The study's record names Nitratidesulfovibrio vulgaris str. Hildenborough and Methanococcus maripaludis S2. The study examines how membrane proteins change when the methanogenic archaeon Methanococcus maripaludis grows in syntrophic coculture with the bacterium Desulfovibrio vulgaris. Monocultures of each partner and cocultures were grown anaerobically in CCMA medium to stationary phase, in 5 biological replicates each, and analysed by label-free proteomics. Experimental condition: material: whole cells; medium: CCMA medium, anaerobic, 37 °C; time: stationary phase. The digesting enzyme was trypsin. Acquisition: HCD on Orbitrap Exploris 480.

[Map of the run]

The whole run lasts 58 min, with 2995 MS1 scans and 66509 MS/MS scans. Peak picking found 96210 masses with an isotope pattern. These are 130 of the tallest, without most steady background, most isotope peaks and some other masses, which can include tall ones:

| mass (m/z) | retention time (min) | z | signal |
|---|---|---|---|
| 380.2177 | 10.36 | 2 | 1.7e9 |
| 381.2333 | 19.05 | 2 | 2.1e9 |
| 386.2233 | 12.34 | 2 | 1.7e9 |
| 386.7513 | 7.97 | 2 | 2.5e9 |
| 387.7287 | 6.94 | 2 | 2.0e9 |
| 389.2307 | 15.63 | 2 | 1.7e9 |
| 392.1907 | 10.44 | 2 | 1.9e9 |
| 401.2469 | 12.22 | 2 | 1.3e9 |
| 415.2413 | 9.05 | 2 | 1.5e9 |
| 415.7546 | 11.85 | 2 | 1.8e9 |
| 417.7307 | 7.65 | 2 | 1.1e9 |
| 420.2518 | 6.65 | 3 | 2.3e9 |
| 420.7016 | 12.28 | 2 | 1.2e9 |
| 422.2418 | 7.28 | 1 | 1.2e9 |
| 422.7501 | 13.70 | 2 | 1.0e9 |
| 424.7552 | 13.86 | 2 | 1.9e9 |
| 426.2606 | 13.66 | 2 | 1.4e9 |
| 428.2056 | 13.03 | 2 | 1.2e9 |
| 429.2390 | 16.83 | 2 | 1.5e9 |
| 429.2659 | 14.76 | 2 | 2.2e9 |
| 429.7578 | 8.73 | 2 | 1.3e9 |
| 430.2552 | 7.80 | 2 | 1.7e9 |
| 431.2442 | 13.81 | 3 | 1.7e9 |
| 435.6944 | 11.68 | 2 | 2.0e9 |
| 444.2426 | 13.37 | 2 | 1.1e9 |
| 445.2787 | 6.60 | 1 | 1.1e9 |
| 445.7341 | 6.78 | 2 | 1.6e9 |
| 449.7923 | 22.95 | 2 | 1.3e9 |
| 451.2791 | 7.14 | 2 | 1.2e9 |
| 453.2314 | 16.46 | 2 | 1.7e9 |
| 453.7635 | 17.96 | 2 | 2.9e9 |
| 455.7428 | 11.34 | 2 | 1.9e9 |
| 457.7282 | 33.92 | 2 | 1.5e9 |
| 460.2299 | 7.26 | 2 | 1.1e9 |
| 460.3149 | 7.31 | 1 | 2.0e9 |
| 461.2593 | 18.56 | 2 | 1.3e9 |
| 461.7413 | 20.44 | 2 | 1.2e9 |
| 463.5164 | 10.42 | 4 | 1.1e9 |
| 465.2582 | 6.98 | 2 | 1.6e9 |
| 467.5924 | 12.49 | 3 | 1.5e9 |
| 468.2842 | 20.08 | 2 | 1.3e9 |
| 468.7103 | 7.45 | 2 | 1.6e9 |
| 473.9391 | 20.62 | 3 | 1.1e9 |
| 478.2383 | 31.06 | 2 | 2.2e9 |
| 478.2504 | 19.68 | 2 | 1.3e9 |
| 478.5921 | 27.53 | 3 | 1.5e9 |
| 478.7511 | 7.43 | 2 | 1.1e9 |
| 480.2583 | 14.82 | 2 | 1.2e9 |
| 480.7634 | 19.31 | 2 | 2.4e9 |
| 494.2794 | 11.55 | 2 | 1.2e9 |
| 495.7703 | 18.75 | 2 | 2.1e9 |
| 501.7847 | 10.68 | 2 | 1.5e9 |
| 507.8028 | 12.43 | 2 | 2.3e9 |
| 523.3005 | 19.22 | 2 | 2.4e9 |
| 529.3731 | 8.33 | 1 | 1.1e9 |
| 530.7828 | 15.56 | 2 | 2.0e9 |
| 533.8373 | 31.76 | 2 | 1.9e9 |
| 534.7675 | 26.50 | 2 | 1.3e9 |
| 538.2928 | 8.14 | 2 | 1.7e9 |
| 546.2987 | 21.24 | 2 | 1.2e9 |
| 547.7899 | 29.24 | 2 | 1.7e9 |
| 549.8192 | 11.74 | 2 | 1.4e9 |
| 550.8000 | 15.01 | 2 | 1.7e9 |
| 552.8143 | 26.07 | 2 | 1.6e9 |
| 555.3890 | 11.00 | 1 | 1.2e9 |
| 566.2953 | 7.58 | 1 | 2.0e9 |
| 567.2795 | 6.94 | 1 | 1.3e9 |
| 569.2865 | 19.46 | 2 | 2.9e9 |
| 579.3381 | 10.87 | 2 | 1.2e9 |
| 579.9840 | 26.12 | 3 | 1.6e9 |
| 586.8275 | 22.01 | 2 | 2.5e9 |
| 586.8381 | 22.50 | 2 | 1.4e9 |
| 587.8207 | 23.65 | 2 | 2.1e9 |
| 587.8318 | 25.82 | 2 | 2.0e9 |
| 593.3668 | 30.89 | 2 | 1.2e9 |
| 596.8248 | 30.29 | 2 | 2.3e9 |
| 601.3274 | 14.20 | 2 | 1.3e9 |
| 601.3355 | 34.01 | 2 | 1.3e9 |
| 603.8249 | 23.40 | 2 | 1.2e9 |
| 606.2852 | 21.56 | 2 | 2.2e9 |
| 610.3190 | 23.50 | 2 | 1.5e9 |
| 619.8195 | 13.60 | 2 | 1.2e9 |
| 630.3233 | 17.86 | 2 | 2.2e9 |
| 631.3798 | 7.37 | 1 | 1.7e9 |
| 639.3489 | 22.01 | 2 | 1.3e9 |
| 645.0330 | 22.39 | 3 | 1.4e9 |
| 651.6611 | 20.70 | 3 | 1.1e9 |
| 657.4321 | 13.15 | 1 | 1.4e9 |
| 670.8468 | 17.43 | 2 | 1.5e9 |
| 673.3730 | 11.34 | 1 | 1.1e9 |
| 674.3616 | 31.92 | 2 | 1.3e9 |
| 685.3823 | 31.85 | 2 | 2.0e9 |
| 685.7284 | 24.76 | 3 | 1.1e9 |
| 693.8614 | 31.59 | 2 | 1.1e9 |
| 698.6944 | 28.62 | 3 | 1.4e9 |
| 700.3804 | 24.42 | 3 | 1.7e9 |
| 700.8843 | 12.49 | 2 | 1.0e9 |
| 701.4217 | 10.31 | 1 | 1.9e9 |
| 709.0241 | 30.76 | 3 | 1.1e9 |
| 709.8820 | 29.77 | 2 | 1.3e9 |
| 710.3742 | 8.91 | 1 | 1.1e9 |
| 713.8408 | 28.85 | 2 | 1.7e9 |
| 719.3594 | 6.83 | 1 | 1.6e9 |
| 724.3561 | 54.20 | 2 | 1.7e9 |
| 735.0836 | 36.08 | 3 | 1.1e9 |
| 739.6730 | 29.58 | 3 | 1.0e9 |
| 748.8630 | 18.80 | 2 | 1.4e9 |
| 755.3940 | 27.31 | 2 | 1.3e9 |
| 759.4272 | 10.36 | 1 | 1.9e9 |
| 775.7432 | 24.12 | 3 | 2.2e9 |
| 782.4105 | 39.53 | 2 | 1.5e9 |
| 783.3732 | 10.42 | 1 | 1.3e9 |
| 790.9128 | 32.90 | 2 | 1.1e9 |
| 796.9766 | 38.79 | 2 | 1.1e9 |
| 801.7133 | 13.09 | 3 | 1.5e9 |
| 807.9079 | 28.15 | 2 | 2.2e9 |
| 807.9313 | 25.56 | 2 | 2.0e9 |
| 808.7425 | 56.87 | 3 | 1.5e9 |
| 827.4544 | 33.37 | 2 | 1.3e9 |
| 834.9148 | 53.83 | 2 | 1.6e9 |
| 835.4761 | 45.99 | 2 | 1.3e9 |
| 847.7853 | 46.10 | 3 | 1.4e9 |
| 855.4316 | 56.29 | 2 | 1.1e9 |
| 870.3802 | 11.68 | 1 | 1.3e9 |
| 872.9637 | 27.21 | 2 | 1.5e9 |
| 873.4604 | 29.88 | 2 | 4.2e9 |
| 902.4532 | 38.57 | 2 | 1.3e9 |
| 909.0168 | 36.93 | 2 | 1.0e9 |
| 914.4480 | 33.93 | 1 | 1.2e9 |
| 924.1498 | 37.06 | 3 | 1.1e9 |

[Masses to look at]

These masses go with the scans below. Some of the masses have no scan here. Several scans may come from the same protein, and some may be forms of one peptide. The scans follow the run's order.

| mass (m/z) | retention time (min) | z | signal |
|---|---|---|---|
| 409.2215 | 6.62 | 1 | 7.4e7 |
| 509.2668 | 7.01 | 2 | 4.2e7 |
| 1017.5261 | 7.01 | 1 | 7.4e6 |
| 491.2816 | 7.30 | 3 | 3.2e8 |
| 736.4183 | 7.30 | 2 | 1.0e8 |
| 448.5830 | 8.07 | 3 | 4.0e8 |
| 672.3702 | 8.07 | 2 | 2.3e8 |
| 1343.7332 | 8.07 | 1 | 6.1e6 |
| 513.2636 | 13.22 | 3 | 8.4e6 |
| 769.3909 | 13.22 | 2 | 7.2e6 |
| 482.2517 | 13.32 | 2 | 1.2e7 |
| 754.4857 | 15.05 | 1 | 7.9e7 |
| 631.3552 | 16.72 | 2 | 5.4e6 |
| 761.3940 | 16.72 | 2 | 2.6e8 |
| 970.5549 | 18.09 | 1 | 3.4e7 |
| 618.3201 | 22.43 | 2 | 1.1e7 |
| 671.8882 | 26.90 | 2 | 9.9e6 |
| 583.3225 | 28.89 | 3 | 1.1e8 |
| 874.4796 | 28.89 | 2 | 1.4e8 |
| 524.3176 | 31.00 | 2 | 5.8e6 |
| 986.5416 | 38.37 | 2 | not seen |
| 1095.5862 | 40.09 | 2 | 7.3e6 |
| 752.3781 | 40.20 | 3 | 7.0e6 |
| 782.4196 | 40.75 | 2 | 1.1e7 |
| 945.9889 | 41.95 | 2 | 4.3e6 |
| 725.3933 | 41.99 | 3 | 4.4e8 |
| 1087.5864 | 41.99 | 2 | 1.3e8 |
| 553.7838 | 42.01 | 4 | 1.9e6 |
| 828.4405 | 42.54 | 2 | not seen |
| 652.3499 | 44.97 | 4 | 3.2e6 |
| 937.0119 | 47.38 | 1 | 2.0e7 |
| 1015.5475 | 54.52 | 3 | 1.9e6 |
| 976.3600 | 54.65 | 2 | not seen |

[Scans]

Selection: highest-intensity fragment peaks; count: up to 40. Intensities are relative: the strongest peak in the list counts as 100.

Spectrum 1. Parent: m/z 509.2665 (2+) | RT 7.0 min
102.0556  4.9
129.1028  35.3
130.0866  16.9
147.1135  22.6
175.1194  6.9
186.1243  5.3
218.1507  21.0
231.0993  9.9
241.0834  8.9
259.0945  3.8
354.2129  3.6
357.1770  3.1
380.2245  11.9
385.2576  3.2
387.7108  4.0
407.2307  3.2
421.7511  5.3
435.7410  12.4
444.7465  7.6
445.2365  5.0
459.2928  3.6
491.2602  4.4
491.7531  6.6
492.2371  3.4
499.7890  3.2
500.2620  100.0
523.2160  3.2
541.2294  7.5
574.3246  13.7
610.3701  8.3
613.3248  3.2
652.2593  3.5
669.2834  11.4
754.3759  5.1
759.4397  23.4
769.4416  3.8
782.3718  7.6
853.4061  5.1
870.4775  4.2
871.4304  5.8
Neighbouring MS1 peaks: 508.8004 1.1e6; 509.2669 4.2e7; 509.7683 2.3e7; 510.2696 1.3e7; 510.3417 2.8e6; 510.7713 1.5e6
Fragment ions: 102.0556 = a1, 129.1028 = y1-H2O, 130.0866 = y1-NH3, 147.1135 = y1, 186.1243 = internal-GK, 218.1507 = y2, 231.0993 = a2, 241.0834 = b2-H2O, 259.0945 = b2, 357.1770 = internal-DQI, 380.2245 = y7++, 435.7410 = y8-H2O++, 444.7465 = y8++, 459.2928 = y4, 500.2620 = precursor-H2O++, 541.2294 = b5-H2O, 574.3246 = y5, 669.2834 = b6-H2O, 759.4397 = y7, 782.3718 = b7-H2O, 853.4061 = b8-H2O, 870.4775 = y8-H2O, 871.4304 = b8
Ranking: {"EEGKDQIAK": "99%"}

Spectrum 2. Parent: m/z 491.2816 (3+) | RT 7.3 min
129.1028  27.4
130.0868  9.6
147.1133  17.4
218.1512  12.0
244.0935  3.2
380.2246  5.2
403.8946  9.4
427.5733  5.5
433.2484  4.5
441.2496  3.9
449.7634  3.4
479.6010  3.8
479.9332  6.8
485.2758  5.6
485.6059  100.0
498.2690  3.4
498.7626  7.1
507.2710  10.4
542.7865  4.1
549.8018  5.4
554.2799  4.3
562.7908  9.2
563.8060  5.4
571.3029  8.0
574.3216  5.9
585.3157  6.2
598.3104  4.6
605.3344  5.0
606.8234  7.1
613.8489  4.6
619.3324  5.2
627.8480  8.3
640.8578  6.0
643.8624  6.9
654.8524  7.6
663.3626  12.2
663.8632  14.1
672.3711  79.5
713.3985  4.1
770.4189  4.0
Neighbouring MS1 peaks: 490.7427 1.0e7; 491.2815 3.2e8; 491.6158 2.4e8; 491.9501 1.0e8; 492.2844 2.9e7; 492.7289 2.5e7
Compared with scan 1, this peptide measures about 454.30 Da heavier. The peaks in common include that scan's y1, y2, y5 and y7++. Moved by the same mass: scan 1's b2 to 713.3985 (b6 here).
Fragment ions: 129.1028 = y1-H2O, 130.0868 = y1-NH3, 147.1133 = y1, 218.1512 = y2, 244.0935 = internal-DQ, 380.2246 = y7++, 441.2496 = b8-NH3++, 449.7634 = b8++, 485.2758 = precursor-H2O+++, 485.6059 = precursor-NH3+++, 498.2690 = b9-H2O++, 498.7626 = b9-NH3++, 507.2710 = b9++, 562.7908 = b10-NH3++, 571.3029 = b10++, 574.3216 = y5, 619.3324 = b11-NH3++, 627.8480 = b11++, 643.8624 = y11++, 654.8524 = b12-NH3++, 663.3626 = b12++, 663.8632 = y12-NH3++, 672.3711 = y12++, 713.3985 = b6, 770.4189 = b7
Ranking: {"KGLREEGKDQIAK": "99%"}

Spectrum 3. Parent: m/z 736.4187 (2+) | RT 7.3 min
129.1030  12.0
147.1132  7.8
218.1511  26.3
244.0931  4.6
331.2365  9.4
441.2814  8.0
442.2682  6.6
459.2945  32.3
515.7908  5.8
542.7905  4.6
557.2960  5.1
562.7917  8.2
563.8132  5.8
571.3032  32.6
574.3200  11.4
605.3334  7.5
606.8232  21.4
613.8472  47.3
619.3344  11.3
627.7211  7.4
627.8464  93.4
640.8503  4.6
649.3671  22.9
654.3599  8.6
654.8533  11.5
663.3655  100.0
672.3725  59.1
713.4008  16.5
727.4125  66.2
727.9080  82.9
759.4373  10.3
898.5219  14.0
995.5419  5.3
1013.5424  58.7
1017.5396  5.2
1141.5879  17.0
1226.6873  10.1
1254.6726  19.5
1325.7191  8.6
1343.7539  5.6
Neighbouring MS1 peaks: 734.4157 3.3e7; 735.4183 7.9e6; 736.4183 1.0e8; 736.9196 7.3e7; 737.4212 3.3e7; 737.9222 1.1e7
Same neutral mass as scan 2, in a different charge state and at about the same time. The peaks in common include that scan's b6, b10++, b11++, b12++, y1, y2, y5 and y12++.
Fragment ions: 129.1030 = y1-H2O, 147.1132 = y1, 218.1511 = y2, 244.0931 = internal-DQ, 331.2365 = y3, 441.2814 = y4-H2O, 442.2682 = y4-NH3, 459.2945 = y4, 557.2960 = y5-NH3, 562.7917 = b10-NH3++, 571.3032 = b10++, 574.3200 = y5, 619.3344 = b11-NH3++, 627.8464 = b11++, 654.3599 = b12-H2O++, 654.8533 = b12-NH3++, 663.3655 = b12++, 672.3725 = y12++, 713.4008 = b6, 727.4125 = precursor-H2O++, 727.9080 = precursor-NH3++, 759.4373 = y7, 898.5219 = b8, 995.5419 = b9-H2O, 1013.5424 = b9, 1017.5396 = y9, 1141.5879 = b10, 1226.6873 = a11, 1254.6726 = b11, 1325.7191 = b12, 1343.7539 = y12
Ranking: {"KGLREEGKDQIAK": "99%"}

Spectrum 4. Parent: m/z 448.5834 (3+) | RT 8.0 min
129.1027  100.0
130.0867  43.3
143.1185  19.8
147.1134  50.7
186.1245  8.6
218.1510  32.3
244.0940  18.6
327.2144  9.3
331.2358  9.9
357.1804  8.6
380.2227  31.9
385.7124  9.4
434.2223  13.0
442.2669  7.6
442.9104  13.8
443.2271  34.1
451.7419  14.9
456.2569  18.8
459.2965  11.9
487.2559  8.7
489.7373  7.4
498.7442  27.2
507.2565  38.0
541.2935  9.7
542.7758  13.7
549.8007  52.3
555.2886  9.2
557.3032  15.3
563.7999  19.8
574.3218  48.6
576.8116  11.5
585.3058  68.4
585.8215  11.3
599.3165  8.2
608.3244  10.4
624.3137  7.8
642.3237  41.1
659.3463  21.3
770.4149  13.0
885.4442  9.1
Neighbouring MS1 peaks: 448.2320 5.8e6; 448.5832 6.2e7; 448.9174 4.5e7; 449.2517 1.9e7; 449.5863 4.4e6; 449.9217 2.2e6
Against scan 3, the neutral mass is about 128.09 Da lighter. The peaks in common include scan 3's y1, y2, y3, y4 and y5. Shifted by that mass, divided by the ion's charge: scan 3's b6 to 585.3058 (b5 here), b8 to 770.4149 (b7 here), b9 to 885.4442 (b8 here), b10++ to 507.2565 (b9++ here), b11++ to 563.7999 (b10++ here).
Fragment ions: 129.1027 = y1-H2O, 130.0867 = y1-NH3, 143.1185 = a2, 147.1134 = y1, 186.1245 = internal-GK, 218.1510 = y2, 244.0940 = internal-DQ, 327.2144 = b3, 331.2358 = y3, 357.1804 = internal-DQI, 380.2227 = y7++, 385.7124 = b7++, 434.2223 = b8-H2O++, 442.2669 = y4-NH3, 442.9104 = precursor-NH3+++, 443.2271 = b8++, 456.2569 = b4, 459.2965 = y4, 498.7442 = b9-NH3++, 507.2565 = b9++, 555.2886 = b10-NH3++, 557.3032 = a5, 563.7999 = b10++, 574.3218 = y5, 585.3058 = b5, 599.3165 = b11++, 624.3137 = b6-H2O, 642.3237 = b6, 770.4149 = b7, 885.4442 = b8
Ranking: {"GLREEGKDQIAK": "99%"}

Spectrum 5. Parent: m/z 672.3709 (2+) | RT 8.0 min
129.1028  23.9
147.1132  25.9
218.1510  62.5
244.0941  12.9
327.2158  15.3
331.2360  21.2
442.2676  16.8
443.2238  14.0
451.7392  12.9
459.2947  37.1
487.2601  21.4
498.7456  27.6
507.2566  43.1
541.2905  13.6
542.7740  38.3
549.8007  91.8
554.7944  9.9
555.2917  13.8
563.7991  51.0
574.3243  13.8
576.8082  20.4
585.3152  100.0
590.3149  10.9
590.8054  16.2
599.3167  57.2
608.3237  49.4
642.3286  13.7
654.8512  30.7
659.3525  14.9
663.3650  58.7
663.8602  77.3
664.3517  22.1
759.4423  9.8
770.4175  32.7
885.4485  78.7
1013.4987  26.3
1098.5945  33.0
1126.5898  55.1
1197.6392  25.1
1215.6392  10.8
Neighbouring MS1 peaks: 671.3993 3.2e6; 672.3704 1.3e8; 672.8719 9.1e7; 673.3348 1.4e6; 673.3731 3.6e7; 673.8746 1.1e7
The same neutral mass as scan 4, in a different charge state and at about the same time. Recurring here: scan 4's b9++, b10++, b11++, y1, y2, y3, y4 and y5.
Fragment ions: 129.1028 = y1-H2O, 147.1132 = y1, 218.1510 = y2, 244.0941 = internal-DQ, 327.2158 = b3, 331.2360 = y3, 442.2676 = y4-NH3, 443.2238 = b8++, 459.2947 = y4, 498.7456 = b9-NH3++, 507.2566 = b9++, 554.7944 = b10-H2O++, 555.2917 = b10-NH3++, 563.7991 = b10++, 574.3243 = y5, 590.3149 = b11-H2O++, 590.8054 = b11-NH3++, 599.3167 = b11++, 642.3286 = b6, 663.3650 = precursor-H2O++, 663.8602 = precursor-NH3++, 759.4423 = y7, 770.4175 = b7, 885.4485 = b8, 1013.4987 = b9, 1098.5945 = a10, 1126.5898 = b10, 1197.6392 = b11
Ranking: {"GLREEGKDQIAK": "99%"}

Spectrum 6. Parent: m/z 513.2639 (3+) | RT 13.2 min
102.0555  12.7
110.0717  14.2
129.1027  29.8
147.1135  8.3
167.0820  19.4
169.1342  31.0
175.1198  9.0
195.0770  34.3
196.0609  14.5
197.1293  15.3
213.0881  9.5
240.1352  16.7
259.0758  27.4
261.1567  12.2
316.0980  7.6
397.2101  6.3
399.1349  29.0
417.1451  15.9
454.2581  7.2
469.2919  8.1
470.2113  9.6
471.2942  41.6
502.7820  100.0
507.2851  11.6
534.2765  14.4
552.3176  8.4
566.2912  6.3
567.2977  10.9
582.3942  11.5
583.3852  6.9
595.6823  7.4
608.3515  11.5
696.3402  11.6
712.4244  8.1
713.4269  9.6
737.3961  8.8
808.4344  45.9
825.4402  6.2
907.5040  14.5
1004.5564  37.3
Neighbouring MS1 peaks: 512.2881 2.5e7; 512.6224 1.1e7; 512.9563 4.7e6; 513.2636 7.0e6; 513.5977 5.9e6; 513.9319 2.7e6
Fragment ions: 102.0555 = a1, 110.0717 = H immonium, 129.1027 = y1-H2O, 147.1135 = y1, 169.1342 = internal-VP-CO, 197.1293 = internal-VP, 213.0881 = b2-CH4SO, 259.0758 = b2-H2O, 261.1567 = y2, 316.0980 = b3-H2O, 397.2101 = internal-PVAE, 417.1451 = b4-H2O, 454.2581 = y8++, 471.2942 = y4, 502.7820 = y9++, 552.3176 = y10++, 608.3515 = y5, 696.3402 = b13++, 737.3961 = y6, 808.4344 = y7, 907.5040 = y8, 1004.5564 = y9
Ranking: {"EM(ox)GTVPVAEHPLNK": "99%"}

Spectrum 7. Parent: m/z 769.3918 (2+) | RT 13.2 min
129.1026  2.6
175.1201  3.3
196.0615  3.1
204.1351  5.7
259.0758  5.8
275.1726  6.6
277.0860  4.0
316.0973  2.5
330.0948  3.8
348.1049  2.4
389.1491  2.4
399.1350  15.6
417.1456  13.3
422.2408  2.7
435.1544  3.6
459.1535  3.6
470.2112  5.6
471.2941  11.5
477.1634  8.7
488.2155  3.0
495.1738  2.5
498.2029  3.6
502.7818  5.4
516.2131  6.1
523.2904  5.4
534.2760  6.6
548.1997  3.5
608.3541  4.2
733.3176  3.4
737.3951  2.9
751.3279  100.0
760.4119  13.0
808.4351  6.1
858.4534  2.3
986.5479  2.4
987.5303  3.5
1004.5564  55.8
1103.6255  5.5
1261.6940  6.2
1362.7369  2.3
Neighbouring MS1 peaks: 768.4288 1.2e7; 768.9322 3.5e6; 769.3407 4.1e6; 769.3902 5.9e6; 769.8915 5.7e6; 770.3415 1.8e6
Same neutral mass as scan 6, in a different charge state and at about the same time. Recurring here: that scan's y4, y5, y6, y7, y9 and y9++.
Fragment ions: 129.1026 = y1-H2O, 259.0758 = b2-H2O, 277.0860 = b2, 316.0973 = b3-H2O, 417.1456 = b4-H2O, 435.1544 = b4, 471.2941 = y4, 502.7818 = y9++, 516.2131 = b5-H2O, 608.3541 = y5, 737.3951 = y6, 808.4351 = y7, 986.5479 = y9-H2O, 987.5303 = y9-NH3, 1004.5564 = y9, 1103.6255 = y10, 1261.6940 = y12
Ranking: {"EM(ox)GTVPVAEHPLNK": "99%"}

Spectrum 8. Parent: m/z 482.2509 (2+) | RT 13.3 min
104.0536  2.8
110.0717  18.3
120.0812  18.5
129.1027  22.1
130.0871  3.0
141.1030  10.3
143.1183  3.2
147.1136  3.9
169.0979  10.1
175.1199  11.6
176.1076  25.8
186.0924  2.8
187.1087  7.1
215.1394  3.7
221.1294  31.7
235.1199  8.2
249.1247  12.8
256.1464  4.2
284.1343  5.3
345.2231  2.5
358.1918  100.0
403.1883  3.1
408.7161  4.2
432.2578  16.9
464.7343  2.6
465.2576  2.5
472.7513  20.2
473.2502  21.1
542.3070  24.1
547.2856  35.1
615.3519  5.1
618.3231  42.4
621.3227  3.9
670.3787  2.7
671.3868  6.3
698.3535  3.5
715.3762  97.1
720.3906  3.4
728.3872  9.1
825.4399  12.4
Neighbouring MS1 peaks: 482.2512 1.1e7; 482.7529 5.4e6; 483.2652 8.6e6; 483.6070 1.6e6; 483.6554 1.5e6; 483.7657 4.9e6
Fragment ions: 120.0812 = F immonium, 141.1030 = internal-PA-CO, 169.0979 = internal-PA, 175.1199 = y1, 221.1294 = a2, 249.1247 = b2, 345.2231 = y3, 358.1918 = y7++, 408.7161 = y8++, 432.2578 = y4, 473.2502 = precursor-H2O++, 547.2856 = y5, 618.3231 = y6, 698.3535 = y7-NH3, 715.3762 = y7
Ranking: {"FTPADSAVR": "99%"}

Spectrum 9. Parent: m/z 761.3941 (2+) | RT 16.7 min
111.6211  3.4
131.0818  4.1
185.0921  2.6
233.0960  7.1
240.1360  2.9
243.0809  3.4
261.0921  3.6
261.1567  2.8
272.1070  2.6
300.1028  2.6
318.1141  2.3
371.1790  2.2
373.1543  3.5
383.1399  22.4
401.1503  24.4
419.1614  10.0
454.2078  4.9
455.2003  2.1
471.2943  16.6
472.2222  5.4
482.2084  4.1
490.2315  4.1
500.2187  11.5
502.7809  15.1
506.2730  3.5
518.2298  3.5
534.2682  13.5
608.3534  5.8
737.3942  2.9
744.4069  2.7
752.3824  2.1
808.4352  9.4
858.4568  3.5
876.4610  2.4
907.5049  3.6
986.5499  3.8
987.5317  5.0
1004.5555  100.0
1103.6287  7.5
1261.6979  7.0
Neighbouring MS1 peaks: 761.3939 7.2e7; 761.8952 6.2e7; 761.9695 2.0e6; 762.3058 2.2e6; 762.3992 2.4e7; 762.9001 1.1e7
Compared with scan 7, this peptide measures about 16.00 Da lighter. Shared peaks include scan 7's y4, y5, y6, y7, y9, y9++, y10 and y12. Moved by the same mass: that scan's b2 to 261.0921, b4 to 419.1614.
Fragment ions: 233.0960 = a2, 243.0809 = b2-H2O, 261.0921 = b2, 261.1567 = y2, 300.1028 = b3-H2O, 318.1141 = b3, 401.1503 = b4-H2O, 419.1614 = b4, 471.2943 = y4, 490.2315 = a5, 500.2187 = b5-H2O, 502.7809 = y9++, 518.2298 = b5, 534.2682 = internal-PVAEH, 608.3534 = y5, 737.3942 = y6, 752.3824 = precursor-H2O++, 808.4352 = y7, 907.5049 = y8, 986.5499 = y9-H2O, 987.5317 = y9-NH3, 1004.5555 = y9, 1103.6287 = y10, 1261.6979 = y12
Ranking: {"EMGTVPVAEHPLNK": "99%"}

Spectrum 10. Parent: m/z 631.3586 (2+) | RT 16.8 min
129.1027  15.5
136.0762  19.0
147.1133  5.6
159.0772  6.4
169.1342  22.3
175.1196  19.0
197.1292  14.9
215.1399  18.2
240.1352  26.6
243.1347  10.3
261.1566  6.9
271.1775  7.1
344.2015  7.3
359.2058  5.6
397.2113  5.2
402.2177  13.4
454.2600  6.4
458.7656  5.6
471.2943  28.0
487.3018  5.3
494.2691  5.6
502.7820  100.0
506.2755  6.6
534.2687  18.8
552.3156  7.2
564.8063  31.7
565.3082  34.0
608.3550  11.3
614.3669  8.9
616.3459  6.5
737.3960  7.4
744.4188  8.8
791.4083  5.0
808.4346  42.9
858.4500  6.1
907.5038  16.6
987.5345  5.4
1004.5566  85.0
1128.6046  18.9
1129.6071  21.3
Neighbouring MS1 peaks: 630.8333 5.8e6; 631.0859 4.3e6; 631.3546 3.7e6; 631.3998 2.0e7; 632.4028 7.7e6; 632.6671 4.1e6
Against scan 9, the neutral mass is about 260.07 Da lighter. The two peak together, so the shorter may have broken off the longer in the ion source. Recurring here: scan 9's y2, y4, y5, y6, y7, y8, y9 and y9++.
Fragment ions: 129.1027 = y1-H2O, 147.1133 = y1, 159.0772 = b2, 169.1342 = internal-VP-CO, 197.1292 = internal-VP, 240.1352 = b3-H2O, 261.1566 = y2, 397.2113 = internal-PVAE, 471.2943 = y4, 494.2691 = y9-NH3++, 502.7820 = y9++, 534.2687 = internal-PVAEH, 552.3156 = y10++, 608.3550 = y5, 737.3960 = y6, 791.4083 = b8, 808.4346 = y7, 907.5038 = y8, 987.5345 = y9-NH3, 1004.5566 = y9
Ranking: {"GTVPVAEHPLNK": "90%"}

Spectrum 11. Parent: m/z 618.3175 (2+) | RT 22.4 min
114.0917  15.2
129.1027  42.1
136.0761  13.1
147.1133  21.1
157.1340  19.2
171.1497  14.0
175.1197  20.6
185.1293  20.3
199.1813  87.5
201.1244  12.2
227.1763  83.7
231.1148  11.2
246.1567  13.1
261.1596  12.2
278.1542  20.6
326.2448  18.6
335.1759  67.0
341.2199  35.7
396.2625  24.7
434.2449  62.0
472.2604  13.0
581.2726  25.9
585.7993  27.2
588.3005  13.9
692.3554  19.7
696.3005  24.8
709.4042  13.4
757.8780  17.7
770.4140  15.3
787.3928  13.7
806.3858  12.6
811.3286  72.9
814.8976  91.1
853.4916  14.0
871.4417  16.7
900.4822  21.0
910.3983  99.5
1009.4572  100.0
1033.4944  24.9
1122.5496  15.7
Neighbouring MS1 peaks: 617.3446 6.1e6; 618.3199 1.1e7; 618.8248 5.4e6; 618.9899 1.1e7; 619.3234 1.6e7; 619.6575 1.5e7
Fragment ions: 175.1197 = y1, 199.1813 = a2, 227.1763 = b2, 326.2448 = b3, 581.2726 = y5, 696.3005 = y6, 811.3286 = y7, 910.3983 = y8, 1009.4572 = y9, 1122.5496 = y10
Ranking: {"ILVVDDSTSMR": "90%"}

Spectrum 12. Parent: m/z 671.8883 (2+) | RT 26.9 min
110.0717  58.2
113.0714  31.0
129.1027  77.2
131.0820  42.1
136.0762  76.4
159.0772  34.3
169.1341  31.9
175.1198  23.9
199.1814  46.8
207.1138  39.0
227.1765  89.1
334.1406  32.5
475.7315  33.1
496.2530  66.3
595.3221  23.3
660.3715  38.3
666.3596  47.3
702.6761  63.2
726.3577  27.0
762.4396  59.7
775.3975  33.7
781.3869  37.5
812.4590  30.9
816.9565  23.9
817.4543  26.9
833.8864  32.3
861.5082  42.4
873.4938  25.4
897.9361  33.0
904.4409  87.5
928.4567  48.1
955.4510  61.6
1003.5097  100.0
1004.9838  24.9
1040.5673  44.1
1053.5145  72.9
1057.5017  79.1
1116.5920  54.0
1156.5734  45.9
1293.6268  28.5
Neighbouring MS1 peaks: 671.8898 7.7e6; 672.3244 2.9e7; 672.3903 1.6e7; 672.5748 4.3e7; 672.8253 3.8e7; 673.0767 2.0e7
Fragment ions: 175.1198 = y1, 199.1814 = a2, 227.1765 = b2, 660.3715 = y6, 775.3975 = y7, 904.4409 = y8, 1003.5097 = y9, 1116.5920 = y10
Ranking: {"ILIVEDSPSTLR": "99%"}
Probable second peptide in the scan: GTSTYAPVDKGNAMHVEFDAVSYAR, charge 4, m/z 672.32; its peaks: 159.0772 = b2, 496.2530 = y4, 595.3221 = y5, 666.3596 = y6, 781.3869 = y7, 928.4567 = y8, 1057.5017 = y9, 1156.5734 = y10, 1293.6268 = y11

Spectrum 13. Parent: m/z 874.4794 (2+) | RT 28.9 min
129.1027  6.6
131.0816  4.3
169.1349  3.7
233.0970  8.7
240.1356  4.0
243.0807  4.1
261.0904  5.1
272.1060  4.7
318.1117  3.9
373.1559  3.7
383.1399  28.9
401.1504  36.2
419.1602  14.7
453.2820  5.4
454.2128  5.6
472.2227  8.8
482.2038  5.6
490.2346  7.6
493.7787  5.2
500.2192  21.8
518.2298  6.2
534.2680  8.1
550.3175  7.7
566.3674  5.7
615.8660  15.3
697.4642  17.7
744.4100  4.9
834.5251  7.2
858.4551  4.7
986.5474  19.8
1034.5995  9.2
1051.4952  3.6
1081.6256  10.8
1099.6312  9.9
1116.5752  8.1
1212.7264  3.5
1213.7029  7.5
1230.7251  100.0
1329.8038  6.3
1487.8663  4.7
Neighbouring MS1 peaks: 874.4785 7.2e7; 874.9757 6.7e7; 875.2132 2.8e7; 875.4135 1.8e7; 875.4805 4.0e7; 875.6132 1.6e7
Compared with scan 9, the neutral mass is about 226.17 Da heavier. The peaks in common include scan 9's b2, b3, b4 and b5. Shifted by that mass, divided by the ion's charge: scan 9's y4 to 697.4642 (y6 here), y5 to 834.5251 (y7 here), y7 to 1034.5995 (y9 here), y9 to 1230.7251 (y11 here), y9++ to 615.8660 (y11++ here).
Fragment ions: 233.0970 = a2, 243.0807 = b2-H2O, 261.0904 = b2, 318.1117 = b3, 401.1504 = b4-H2O, 419.1602 = b4, 453.2820 = internal-PLNK, 490.2346 = a5, 500.2192 = b5-H2O, 518.2298 = b5, 534.2680 = internal-PVAEH, 566.3674 = internal-PLNKL, 615.8660 = y11++, 697.4642 = y6, 834.5251 = y7, 1034.5995 = y9, 1051.4952 = b10, 1212.7264 = y11-H2O, 1213.7029 = y11-NH3, 1230.7251 = y11, 1329.8038 = y12, 1487.8663 = y14
Ranking: {"EMGTVPVAEHPLNKLI": "90%"}

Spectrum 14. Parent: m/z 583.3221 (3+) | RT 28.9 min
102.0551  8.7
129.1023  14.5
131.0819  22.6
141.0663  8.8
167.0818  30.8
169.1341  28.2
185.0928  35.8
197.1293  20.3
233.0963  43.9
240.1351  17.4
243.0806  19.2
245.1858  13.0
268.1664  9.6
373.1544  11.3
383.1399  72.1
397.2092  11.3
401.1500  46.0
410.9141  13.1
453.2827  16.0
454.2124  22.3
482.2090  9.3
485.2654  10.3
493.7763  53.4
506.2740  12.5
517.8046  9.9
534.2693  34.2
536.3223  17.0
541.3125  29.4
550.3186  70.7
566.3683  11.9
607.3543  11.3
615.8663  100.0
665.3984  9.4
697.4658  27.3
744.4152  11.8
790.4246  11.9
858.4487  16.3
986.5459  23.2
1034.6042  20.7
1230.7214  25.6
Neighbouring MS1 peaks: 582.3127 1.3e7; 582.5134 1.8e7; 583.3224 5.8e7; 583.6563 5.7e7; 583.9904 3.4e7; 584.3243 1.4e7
Same neutral mass as scan 13, at another charge and at about the same time. Shared peaks include scan 13's y6, y9, y11 and y11++.
Fragment ions: 102.0551 = a1, 233.0963 = a2, 243.0806 = b2-H2O, 245.1858 = y2, 268.1664 = internal-PVA, 397.2092 = internal-PVAE, 401.1500 = b4-H2O, 453.2827 = internal-PLNK, 517.8046 = y9++, 534.2693 = internal-PVAEH, 566.3683 = internal-PLNKL, 607.3543 = y11-NH3++, 615.8663 = y11++, 665.3984 = y12++, 697.4658 = y6, 1034.6042 = y9, 1230.7214 = y11
Ranking: {"EMGTVPVAEHPLNKLI": "90%"}

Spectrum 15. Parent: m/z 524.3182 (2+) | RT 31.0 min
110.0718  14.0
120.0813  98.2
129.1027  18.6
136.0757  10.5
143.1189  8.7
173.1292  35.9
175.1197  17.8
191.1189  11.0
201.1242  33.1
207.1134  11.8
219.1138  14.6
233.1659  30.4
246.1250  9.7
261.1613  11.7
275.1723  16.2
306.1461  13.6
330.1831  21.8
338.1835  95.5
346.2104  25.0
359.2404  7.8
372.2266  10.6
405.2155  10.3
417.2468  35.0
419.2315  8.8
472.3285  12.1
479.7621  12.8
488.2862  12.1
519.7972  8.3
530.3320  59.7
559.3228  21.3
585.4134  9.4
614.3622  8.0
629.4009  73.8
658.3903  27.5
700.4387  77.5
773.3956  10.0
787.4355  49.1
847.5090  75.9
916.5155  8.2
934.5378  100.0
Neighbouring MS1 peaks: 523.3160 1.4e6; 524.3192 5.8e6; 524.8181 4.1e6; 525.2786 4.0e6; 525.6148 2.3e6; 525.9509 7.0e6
Fragment ions: 120.0813 = F immonium, 129.1027 = y1-H2O, 173.1292 = a2, 191.1189 = internal-FA-CO, 201.1242 = b2, 219.1138 = internal-FA, 275.1723 = y3, 306.1461 = internal-SFA, 330.1831 = b3-H2O, 346.2104 = y4, 405.2155 = internal-SFAV, 417.2468 = y5, 419.2315 = b4, 530.3320 = y6, 629.4009 = y7, 700.4387 = y8, 847.5090 = y9, 934.5378 = y10
Ranking: {"ISFAVLAAGAK": "99%"}

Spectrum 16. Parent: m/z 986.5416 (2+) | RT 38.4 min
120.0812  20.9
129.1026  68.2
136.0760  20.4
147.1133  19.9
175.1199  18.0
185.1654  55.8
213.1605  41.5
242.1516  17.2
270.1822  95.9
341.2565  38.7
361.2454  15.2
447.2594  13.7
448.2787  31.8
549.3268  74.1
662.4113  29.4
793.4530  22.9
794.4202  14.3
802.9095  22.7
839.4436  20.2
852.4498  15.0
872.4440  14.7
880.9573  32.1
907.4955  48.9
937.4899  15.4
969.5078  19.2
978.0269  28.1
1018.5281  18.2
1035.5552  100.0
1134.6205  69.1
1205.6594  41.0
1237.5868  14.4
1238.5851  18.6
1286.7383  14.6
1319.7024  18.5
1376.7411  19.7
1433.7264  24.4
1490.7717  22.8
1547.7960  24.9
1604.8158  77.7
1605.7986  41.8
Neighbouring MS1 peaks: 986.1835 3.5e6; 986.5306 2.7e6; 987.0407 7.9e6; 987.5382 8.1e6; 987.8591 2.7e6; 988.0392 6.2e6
Fragment ions: 129.1026 = y1-H2O, 147.1133 = y1, 242.1516 = b2, 447.2594 = y4, 978.0269 = precursor-NH3++, 1286.7383 = y11
Ranking: {"IQSDEILDKIEQISNVK": "90%"}

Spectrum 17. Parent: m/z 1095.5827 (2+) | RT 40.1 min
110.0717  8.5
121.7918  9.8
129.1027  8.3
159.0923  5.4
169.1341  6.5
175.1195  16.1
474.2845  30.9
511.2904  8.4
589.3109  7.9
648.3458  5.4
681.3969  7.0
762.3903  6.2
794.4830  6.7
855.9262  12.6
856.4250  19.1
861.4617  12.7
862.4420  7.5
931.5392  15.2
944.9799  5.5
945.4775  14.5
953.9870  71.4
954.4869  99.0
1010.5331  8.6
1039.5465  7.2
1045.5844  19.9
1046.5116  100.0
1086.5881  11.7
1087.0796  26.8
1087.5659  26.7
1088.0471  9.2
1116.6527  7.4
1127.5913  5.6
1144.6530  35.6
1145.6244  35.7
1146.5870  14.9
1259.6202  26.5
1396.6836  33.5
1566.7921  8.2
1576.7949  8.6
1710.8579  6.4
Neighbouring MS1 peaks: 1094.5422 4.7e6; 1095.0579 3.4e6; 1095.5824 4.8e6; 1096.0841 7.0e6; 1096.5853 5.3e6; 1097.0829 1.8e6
Fragment ions: 110.0717 = H immonium, 159.0923 = W immonium, 175.1195 = y1, 474.2845 = y3, 511.2904 = internal-PVGSGI, 589.3109 = y4, 681.3969 = b8, 794.4830 = b9, 855.9262 = y15++, 856.4250 = y15++ 13C, 931.5392 = b10, 944.9799 = y17-H2O++, 945.4775 = y17-NH3++, 953.9870 = y17++, 954.4869 = y17++ 13C, 1010.5331 = y18++, 1045.5844 = b11, 1046.5116 = y8, 1116.6527 = a12, 1144.6530 = b12, 1259.6202 = y10, 1396.6836 = y11, 1566.7921 = y13, 1710.8579 = y15
Ranking: {"LGLPVGSGIHNVPSAW(ox)DWLR": "60%", "LGLPVGSGIHNVP(ox)SAWDWLR": "10%"}
These differ only in where the modification sits.

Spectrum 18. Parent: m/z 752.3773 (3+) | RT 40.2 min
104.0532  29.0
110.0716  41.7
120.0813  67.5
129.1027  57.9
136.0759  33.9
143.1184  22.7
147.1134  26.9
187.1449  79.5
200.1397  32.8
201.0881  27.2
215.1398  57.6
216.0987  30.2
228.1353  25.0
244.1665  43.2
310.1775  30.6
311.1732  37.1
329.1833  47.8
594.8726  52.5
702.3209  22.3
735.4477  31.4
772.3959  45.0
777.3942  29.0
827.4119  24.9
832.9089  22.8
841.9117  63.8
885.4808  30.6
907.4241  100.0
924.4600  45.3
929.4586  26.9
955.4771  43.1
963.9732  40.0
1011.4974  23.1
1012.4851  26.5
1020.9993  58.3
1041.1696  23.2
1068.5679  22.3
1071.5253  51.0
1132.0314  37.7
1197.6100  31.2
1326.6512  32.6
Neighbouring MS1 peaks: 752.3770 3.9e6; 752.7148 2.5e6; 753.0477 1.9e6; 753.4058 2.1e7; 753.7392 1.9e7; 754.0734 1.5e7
Fragment ions: 104.0532 = M immonium, 129.1027 = y1-H2O, 136.0759 = Y immonium, 147.1134 = y1, 187.1449 = a2, 200.1397 = internal-NL-CO, 215.1398 = b2, 216.0987 = internal-TN, 228.1353 = internal-NL, 310.1775 = y2, 311.1732 = b3-H2O, 329.1833 = b3, 777.3942 = y13++, 832.9089 = y14-H2O++, 841.9117 = y14++, 907.4241 = y15++, 955.4771 = y8, 963.9732 = y16++, 1012.4851 = y17-NH3++, 1020.9993 = y17++, 1068.5679 = y9, 1071.5253 = y18++, 1197.6100 = y10, 1326.6512 = y11
Ranking: {"ITNLMENLEELSKEDSVYK": "99%"}

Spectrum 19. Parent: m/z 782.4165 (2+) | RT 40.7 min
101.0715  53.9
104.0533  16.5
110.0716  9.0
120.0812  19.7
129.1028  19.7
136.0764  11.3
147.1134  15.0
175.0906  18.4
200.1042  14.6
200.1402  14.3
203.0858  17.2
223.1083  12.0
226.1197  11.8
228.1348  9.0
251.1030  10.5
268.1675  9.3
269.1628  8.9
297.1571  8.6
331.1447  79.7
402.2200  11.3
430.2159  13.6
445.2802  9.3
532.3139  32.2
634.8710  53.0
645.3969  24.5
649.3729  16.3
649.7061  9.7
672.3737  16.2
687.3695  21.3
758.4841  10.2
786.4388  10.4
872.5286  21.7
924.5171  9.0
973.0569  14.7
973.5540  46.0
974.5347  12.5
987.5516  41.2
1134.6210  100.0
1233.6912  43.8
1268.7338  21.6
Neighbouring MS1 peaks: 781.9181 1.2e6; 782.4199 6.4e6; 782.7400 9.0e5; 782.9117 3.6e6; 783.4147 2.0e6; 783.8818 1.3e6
Fragment ions: 101.0715 = Q immonium, 104.0533 = M immonium, 120.0812 = F immonium, 129.1028 = y1-H2O, 147.1134 = y1, 175.0906 = a2, 200.1042 = internal-AQ, 200.1402 = internal-QV-CO, 203.0858 = b2, 228.1348 = internal-QV, 331.1447 = b3, 402.2200 = a4, 430.2159 = b4, 445.2802 = y4, 532.3139 = y5, 645.3969 = y6, 672.3737 = y12-H2O++, 758.4841 = y7, 872.5286 = y8, 987.5516 = y9, 1134.6210 = y10, 1233.6912 = y11
Ranking: {"MAQVFDNLLSNAIK": "99%"}

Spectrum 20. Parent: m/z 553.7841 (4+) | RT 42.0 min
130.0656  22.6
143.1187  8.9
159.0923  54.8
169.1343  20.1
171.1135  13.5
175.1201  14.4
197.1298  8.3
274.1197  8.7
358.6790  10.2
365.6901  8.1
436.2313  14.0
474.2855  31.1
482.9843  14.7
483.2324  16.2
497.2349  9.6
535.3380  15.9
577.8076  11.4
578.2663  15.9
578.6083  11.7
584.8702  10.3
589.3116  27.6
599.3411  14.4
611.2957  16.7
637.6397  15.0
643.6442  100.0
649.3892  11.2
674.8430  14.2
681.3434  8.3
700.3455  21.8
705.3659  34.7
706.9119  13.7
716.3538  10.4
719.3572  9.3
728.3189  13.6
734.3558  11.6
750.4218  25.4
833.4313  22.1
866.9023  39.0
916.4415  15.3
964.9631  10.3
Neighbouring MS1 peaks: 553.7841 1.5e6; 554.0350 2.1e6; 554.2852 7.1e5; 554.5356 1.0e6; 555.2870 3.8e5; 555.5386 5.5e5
Fragment ions: no assignments
Ranking: no peptide assigned

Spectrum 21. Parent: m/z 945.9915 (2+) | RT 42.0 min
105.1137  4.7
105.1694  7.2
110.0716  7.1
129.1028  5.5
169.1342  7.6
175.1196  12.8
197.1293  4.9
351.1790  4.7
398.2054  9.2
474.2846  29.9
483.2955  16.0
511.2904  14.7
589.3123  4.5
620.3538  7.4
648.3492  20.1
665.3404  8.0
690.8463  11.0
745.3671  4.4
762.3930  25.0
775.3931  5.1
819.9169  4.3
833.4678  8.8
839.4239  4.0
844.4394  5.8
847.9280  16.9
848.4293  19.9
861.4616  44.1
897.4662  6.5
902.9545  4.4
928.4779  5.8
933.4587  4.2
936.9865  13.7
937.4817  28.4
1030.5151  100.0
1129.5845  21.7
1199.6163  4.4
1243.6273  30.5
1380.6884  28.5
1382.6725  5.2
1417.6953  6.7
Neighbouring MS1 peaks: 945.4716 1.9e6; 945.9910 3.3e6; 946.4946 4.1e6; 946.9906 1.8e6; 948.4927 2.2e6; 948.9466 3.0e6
Fragment ions: 110.0716 = H immonium, 169.1342 = a2, 175.1196 = y1, 197.1293 = b2, 351.1790 = internal-HNV, 398.2054 = b5, 474.2846 = y3, 483.2955 = a6, 511.2904 = b6, 589.3123 = y4, 620.3538 = a7, 648.3492 = b7, 690.8463 = y11++, 745.3671 = b8-NH3, 762.3930 = b8, 775.3931 = y5, 833.4678 = a9, 844.4394 = b9-NH3, 847.9280 = y15++, 848.4293 = y15++ 13C, 861.4616 = b9, 897.4662 = y16++, 933.4587 = y7, 936.9865 = precursor-H2O++, 937.4817 = precursor-NH3++, 1030.5151 = y8, 1129.5845 = y9, 1243.6273 = y10, 1380.6884 = y11, 1417.6953 = b14
Ranking: {"PVGSGIHNVPSAWDWLR": "99%"}

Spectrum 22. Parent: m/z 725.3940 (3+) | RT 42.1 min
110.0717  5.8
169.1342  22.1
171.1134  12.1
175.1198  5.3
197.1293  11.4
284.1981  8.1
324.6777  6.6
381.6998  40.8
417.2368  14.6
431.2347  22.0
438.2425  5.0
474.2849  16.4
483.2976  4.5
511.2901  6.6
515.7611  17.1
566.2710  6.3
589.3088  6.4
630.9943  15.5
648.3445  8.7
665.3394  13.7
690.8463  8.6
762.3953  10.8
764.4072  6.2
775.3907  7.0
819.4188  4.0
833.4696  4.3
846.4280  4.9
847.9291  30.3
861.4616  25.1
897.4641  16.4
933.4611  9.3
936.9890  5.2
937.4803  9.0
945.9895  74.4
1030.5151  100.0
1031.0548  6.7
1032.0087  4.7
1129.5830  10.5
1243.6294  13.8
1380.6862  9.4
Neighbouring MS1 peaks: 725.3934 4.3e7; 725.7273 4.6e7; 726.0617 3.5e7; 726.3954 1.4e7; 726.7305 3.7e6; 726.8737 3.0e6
Compared with scan 21, the neutral mass is about 283.19 Da heavier. Shared peaks include that scan's y7, y8, y9, y10, y11, y11++, y15++ and y16++.
Fragment ions: 110.0717 = H immonium, 169.1342 = internal-PV-CO, 171.1134 = b2, 175.1198 = y1, 197.1293 = internal-PV, 284.1981 = b3, 474.2849 = y3, 511.2901 = internal-PVGSGI, 515.7611 = y8++, 589.3088 = y4, 630.9943 = y17+++, 690.8463 = y11++, 775.3907 = y5, 819.4188 = y14++, 846.4280 = y6, 847.9291 = y15++, 897.4641 = y16++, 933.4611 = y7, 936.9890 = y17-H2O++, 937.4803 = y17-NH3++, 945.9895 = y17++, 1030.5151 = y8, 1129.5830 = y9, 1243.6294 = y10, 1380.6862 = y11
Ranking: {"LGLPVGSGIHNVPSAWDWLR": "99%"}

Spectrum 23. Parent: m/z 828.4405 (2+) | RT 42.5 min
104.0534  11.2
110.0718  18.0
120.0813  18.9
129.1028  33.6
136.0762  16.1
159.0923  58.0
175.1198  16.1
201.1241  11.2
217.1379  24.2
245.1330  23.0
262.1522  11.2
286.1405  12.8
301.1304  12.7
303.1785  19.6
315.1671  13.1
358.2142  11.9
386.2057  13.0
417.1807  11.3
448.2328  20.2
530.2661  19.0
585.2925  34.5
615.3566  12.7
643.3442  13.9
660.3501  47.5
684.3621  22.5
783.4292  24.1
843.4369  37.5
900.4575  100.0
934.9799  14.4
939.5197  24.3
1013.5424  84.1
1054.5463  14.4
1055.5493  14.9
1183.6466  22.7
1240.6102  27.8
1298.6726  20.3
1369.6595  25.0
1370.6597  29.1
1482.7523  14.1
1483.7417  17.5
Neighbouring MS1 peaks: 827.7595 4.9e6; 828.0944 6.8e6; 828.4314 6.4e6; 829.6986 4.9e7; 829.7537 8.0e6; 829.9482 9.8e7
Fragment ions: 104.0534 = M immonium, 175.1198 = y1, 217.1379 = a2, 245.1330 = b2, 286.1405 = internal-LDG, 303.1785 = y2, 358.2142 = b3, 530.2661 = b5, 615.3566 = a6, 643.3442 = b6, 843.4369 = y7, 900.4575 = y8, 1013.5424 = y9, 1183.6466 = y11, 1298.6726 = y12
Ranking: {"MLLDGILGPLNTDQR": "90%"}
Probable second peptide in the scan: LSWNLATNVIEGEDGVVVHWSR, charge 3, m/z 827.76; its peaks: 201.1241 = b2, 262.1522 = y2, 448.2328 = y3, 585.2925 = y4, 684.3621 = y5, 783.4292 = y6, 939.5197 = y8, 1054.5463 = y9, 1240.6102 = y11, 1369.6595 = y12

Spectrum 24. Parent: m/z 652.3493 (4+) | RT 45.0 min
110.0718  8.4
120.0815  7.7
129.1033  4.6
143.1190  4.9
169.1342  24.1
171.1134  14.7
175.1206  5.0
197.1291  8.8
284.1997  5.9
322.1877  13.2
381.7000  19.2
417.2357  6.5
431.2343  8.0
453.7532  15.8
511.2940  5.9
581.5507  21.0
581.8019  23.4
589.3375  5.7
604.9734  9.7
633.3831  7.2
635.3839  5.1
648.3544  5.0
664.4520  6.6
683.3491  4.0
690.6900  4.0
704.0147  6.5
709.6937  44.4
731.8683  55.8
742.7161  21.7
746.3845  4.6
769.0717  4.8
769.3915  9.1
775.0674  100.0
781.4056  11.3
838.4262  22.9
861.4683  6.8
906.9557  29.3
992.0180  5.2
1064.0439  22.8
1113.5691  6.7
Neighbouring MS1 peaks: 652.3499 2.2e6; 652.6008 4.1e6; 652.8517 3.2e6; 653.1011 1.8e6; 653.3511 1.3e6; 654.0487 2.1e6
Against scan 22, this peptide measures about 432.21 Da heavier. Recurring here: scan 22's b2, b3 and y1. Moved by the same mass, divided by the ion's charge: that scan's y8++ to 731.8683 (y11++ here), y11++ to 906.9557 (y14++ here), y15++ to 1064.0439 (y18++ here), y16++ to 1113.5691 (y19++ here), y17+++ to 775.0674 (y20+++ here).
Fragment ions: 110.0718 = H immonium, 120.0815 = F immonium, 143.1190 = a2, 169.1342 = internal-PV-CO, 171.1134 = b2, 175.1206 = y1, 197.1291 = internal-PV, 284.1997 = b3, 322.1877 = y2, 453.7532 = y6++, 511.2940 = internal-PVGSGI, 581.5507 = y20++++, 581.8019 = y20++++ 13C, 604.9734 = y14+++, 683.3491 = y10++, 690.6900 = y17+++, 709.6937 = y18+++, 731.8683 = y11++, 742.7161 = y19+++, 775.0674 = y20+++, 781.4056 = y12++, 838.4262 = y13++, 906.9557 = y14++, 992.0180 = y16++, 1064.0439 = y18++, 1113.5691 = y19++
Ranking: {"LGLPVGSGIHNVPSAWDWLREFR": "99%"}

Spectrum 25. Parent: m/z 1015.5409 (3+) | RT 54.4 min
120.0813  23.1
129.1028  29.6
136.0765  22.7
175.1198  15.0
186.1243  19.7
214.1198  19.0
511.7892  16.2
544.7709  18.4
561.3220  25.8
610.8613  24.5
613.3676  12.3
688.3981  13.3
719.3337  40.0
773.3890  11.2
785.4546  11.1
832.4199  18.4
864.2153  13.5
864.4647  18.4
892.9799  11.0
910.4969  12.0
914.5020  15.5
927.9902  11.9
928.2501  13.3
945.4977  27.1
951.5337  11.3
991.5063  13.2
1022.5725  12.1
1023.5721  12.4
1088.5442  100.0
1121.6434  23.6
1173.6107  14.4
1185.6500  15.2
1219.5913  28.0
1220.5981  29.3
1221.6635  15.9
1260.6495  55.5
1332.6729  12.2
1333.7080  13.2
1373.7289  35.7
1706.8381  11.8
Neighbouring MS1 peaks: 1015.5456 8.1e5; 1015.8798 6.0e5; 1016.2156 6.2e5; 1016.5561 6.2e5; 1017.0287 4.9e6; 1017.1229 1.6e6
Fragment ions: 136.0765 = Y immonium, 175.1198 = y1, 186.1243 = y3-H2O++, 511.7892 = b9++, 544.7709 = y10++, 561.3220 = b10++, 610.8613 = b11++, 613.3676 = y5-H2O, 688.3981 = y6, 951.5337 = b8, 991.5063 = y9, 1022.5725 = b9, 1023.5721 = b9 13C, 1088.5442 = y10, 1121.6434 = b10, 1219.5913 = y11, 1220.5981 = y11 13C, 1332.6729 = y12
Ranking: {"LLERNPDIAVVITDYLMPGMDGLELTR": "90%"}

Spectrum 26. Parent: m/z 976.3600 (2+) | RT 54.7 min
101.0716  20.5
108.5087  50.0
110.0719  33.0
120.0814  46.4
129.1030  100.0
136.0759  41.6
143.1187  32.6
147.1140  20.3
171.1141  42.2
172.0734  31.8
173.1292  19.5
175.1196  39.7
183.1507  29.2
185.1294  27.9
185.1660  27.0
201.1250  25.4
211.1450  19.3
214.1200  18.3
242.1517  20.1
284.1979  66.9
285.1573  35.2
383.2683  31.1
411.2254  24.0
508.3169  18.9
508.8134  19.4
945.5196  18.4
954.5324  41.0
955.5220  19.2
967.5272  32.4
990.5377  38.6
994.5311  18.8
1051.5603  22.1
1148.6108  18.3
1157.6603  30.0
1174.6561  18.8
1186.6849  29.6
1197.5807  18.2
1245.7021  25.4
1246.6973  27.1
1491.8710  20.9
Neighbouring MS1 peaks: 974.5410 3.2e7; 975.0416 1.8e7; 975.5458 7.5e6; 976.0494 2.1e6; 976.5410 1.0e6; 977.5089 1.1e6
Fragment ions: no assignments
Ranking: unidentified

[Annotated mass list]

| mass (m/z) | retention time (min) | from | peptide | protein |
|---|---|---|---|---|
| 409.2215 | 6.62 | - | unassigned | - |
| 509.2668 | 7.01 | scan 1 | EEGKDQIAK | mtrH |
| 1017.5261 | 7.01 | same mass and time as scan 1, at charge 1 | EEGKDQIAK | mtrH |
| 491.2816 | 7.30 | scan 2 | KGLREEGKDQIAK | mtrH |
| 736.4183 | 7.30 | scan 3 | KGLREEGKDQIAK | mtrH |
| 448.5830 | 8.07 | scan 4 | GLREEGKDQIAK | mtrH |
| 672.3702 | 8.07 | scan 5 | GLREEGKDQIAK | mtrH |
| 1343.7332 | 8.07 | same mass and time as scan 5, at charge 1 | GLREEGKDQIAK | mtrH |
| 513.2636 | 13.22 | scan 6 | EM(ox)GTVPVAEHPLNK | mtrH |
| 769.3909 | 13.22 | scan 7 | EM(ox)GTVPVAEHPLNK | mtrH |
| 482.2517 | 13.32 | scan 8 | FTPADSAVR | histidine kinase (Q728C6) |
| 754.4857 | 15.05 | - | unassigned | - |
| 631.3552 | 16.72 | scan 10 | GTVPVAEHPLNK | mtrH |
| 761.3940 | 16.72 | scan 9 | EMGTVPVAEHPLNK | mtrH |
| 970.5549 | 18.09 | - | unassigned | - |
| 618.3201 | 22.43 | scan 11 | ILVVDDSTSMR | histidine kinase (Q728C6) |
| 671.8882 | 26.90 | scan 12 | ILIVEDSPSTLR | histidine kinase (Q728C6) |
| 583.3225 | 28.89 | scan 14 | EMGTVPVAEHPLNKLI | mtrH |
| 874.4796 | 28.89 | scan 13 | EMGTVPVAEHPLNKLI | mtrH |
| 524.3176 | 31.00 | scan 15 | ISFAVLAAGAK | histidine kinase (Q728C6) |
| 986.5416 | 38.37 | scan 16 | IQSDEILDKIEQISNVK | Uncharacterized protein (Q6LZ64) |
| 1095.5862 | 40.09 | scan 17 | LGLPVGSGIHNVPSAW(ox)DWLR (uncertain) | mtrH, if the peptide is right |
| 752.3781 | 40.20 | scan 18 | ITNLMENLEELSKEDSVYK | Uncharacterized protein (Q6LZ64) |
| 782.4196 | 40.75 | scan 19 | MAQVFDNLLSNAIK | histidine kinase (Q728C6) |
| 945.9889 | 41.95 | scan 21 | PVGSGIHNVPSAWDWLR | mtrH |
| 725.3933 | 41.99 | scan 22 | LGLPVGSGIHNVPSAWDWLR | mtrH |
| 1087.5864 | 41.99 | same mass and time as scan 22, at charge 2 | LGLPVGSGIHNVPSAWDWLR | mtrH |
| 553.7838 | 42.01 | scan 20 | unassigned | - |
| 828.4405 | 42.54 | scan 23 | MLLDGILGPLNTDQR | histidine kinase (Q728C6) |
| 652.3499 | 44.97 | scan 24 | LGLPVGSGIHNVPSAWDWLREFR | mtrH |
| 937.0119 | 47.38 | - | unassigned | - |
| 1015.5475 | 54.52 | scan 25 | LLERNPDIAVVITDYLMPGMDGLELTR | histidine kinase (Q728C6) |
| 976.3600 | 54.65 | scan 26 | unassigned | - |

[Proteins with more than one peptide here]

- Scans 1, 2, 3, 4, 5, 6, 7, 9, 10, 13, 14, 21, 22 and 24: 9 peptides of Tetrahydromethanopterin S-methyltransferase subunit H (mtrH, Q6LWY7, Methanococcus maripaludis). These scans cover residues 219-254 and 304-319 of its 319 residues. Scan 17 may belong here too.
- Scans 8, 11, 12, 15, 19, 23 and 25: 7 peptides of histidine kinase (DVU_2677, Q728C6, Nitratidesulfovibrio vulgaris). These scans cover residues 6-17, 128-138, 164-190, 284-298, 346-356 and 377-399 of its 487 residues.
- Scans 16 and 18: 2 peptides of Uncharacterized protein (MMP0765, Q6LZ64, Methanococcus maripaludis). These scans cover residues 191-207 and 249-267 of its 334 residues.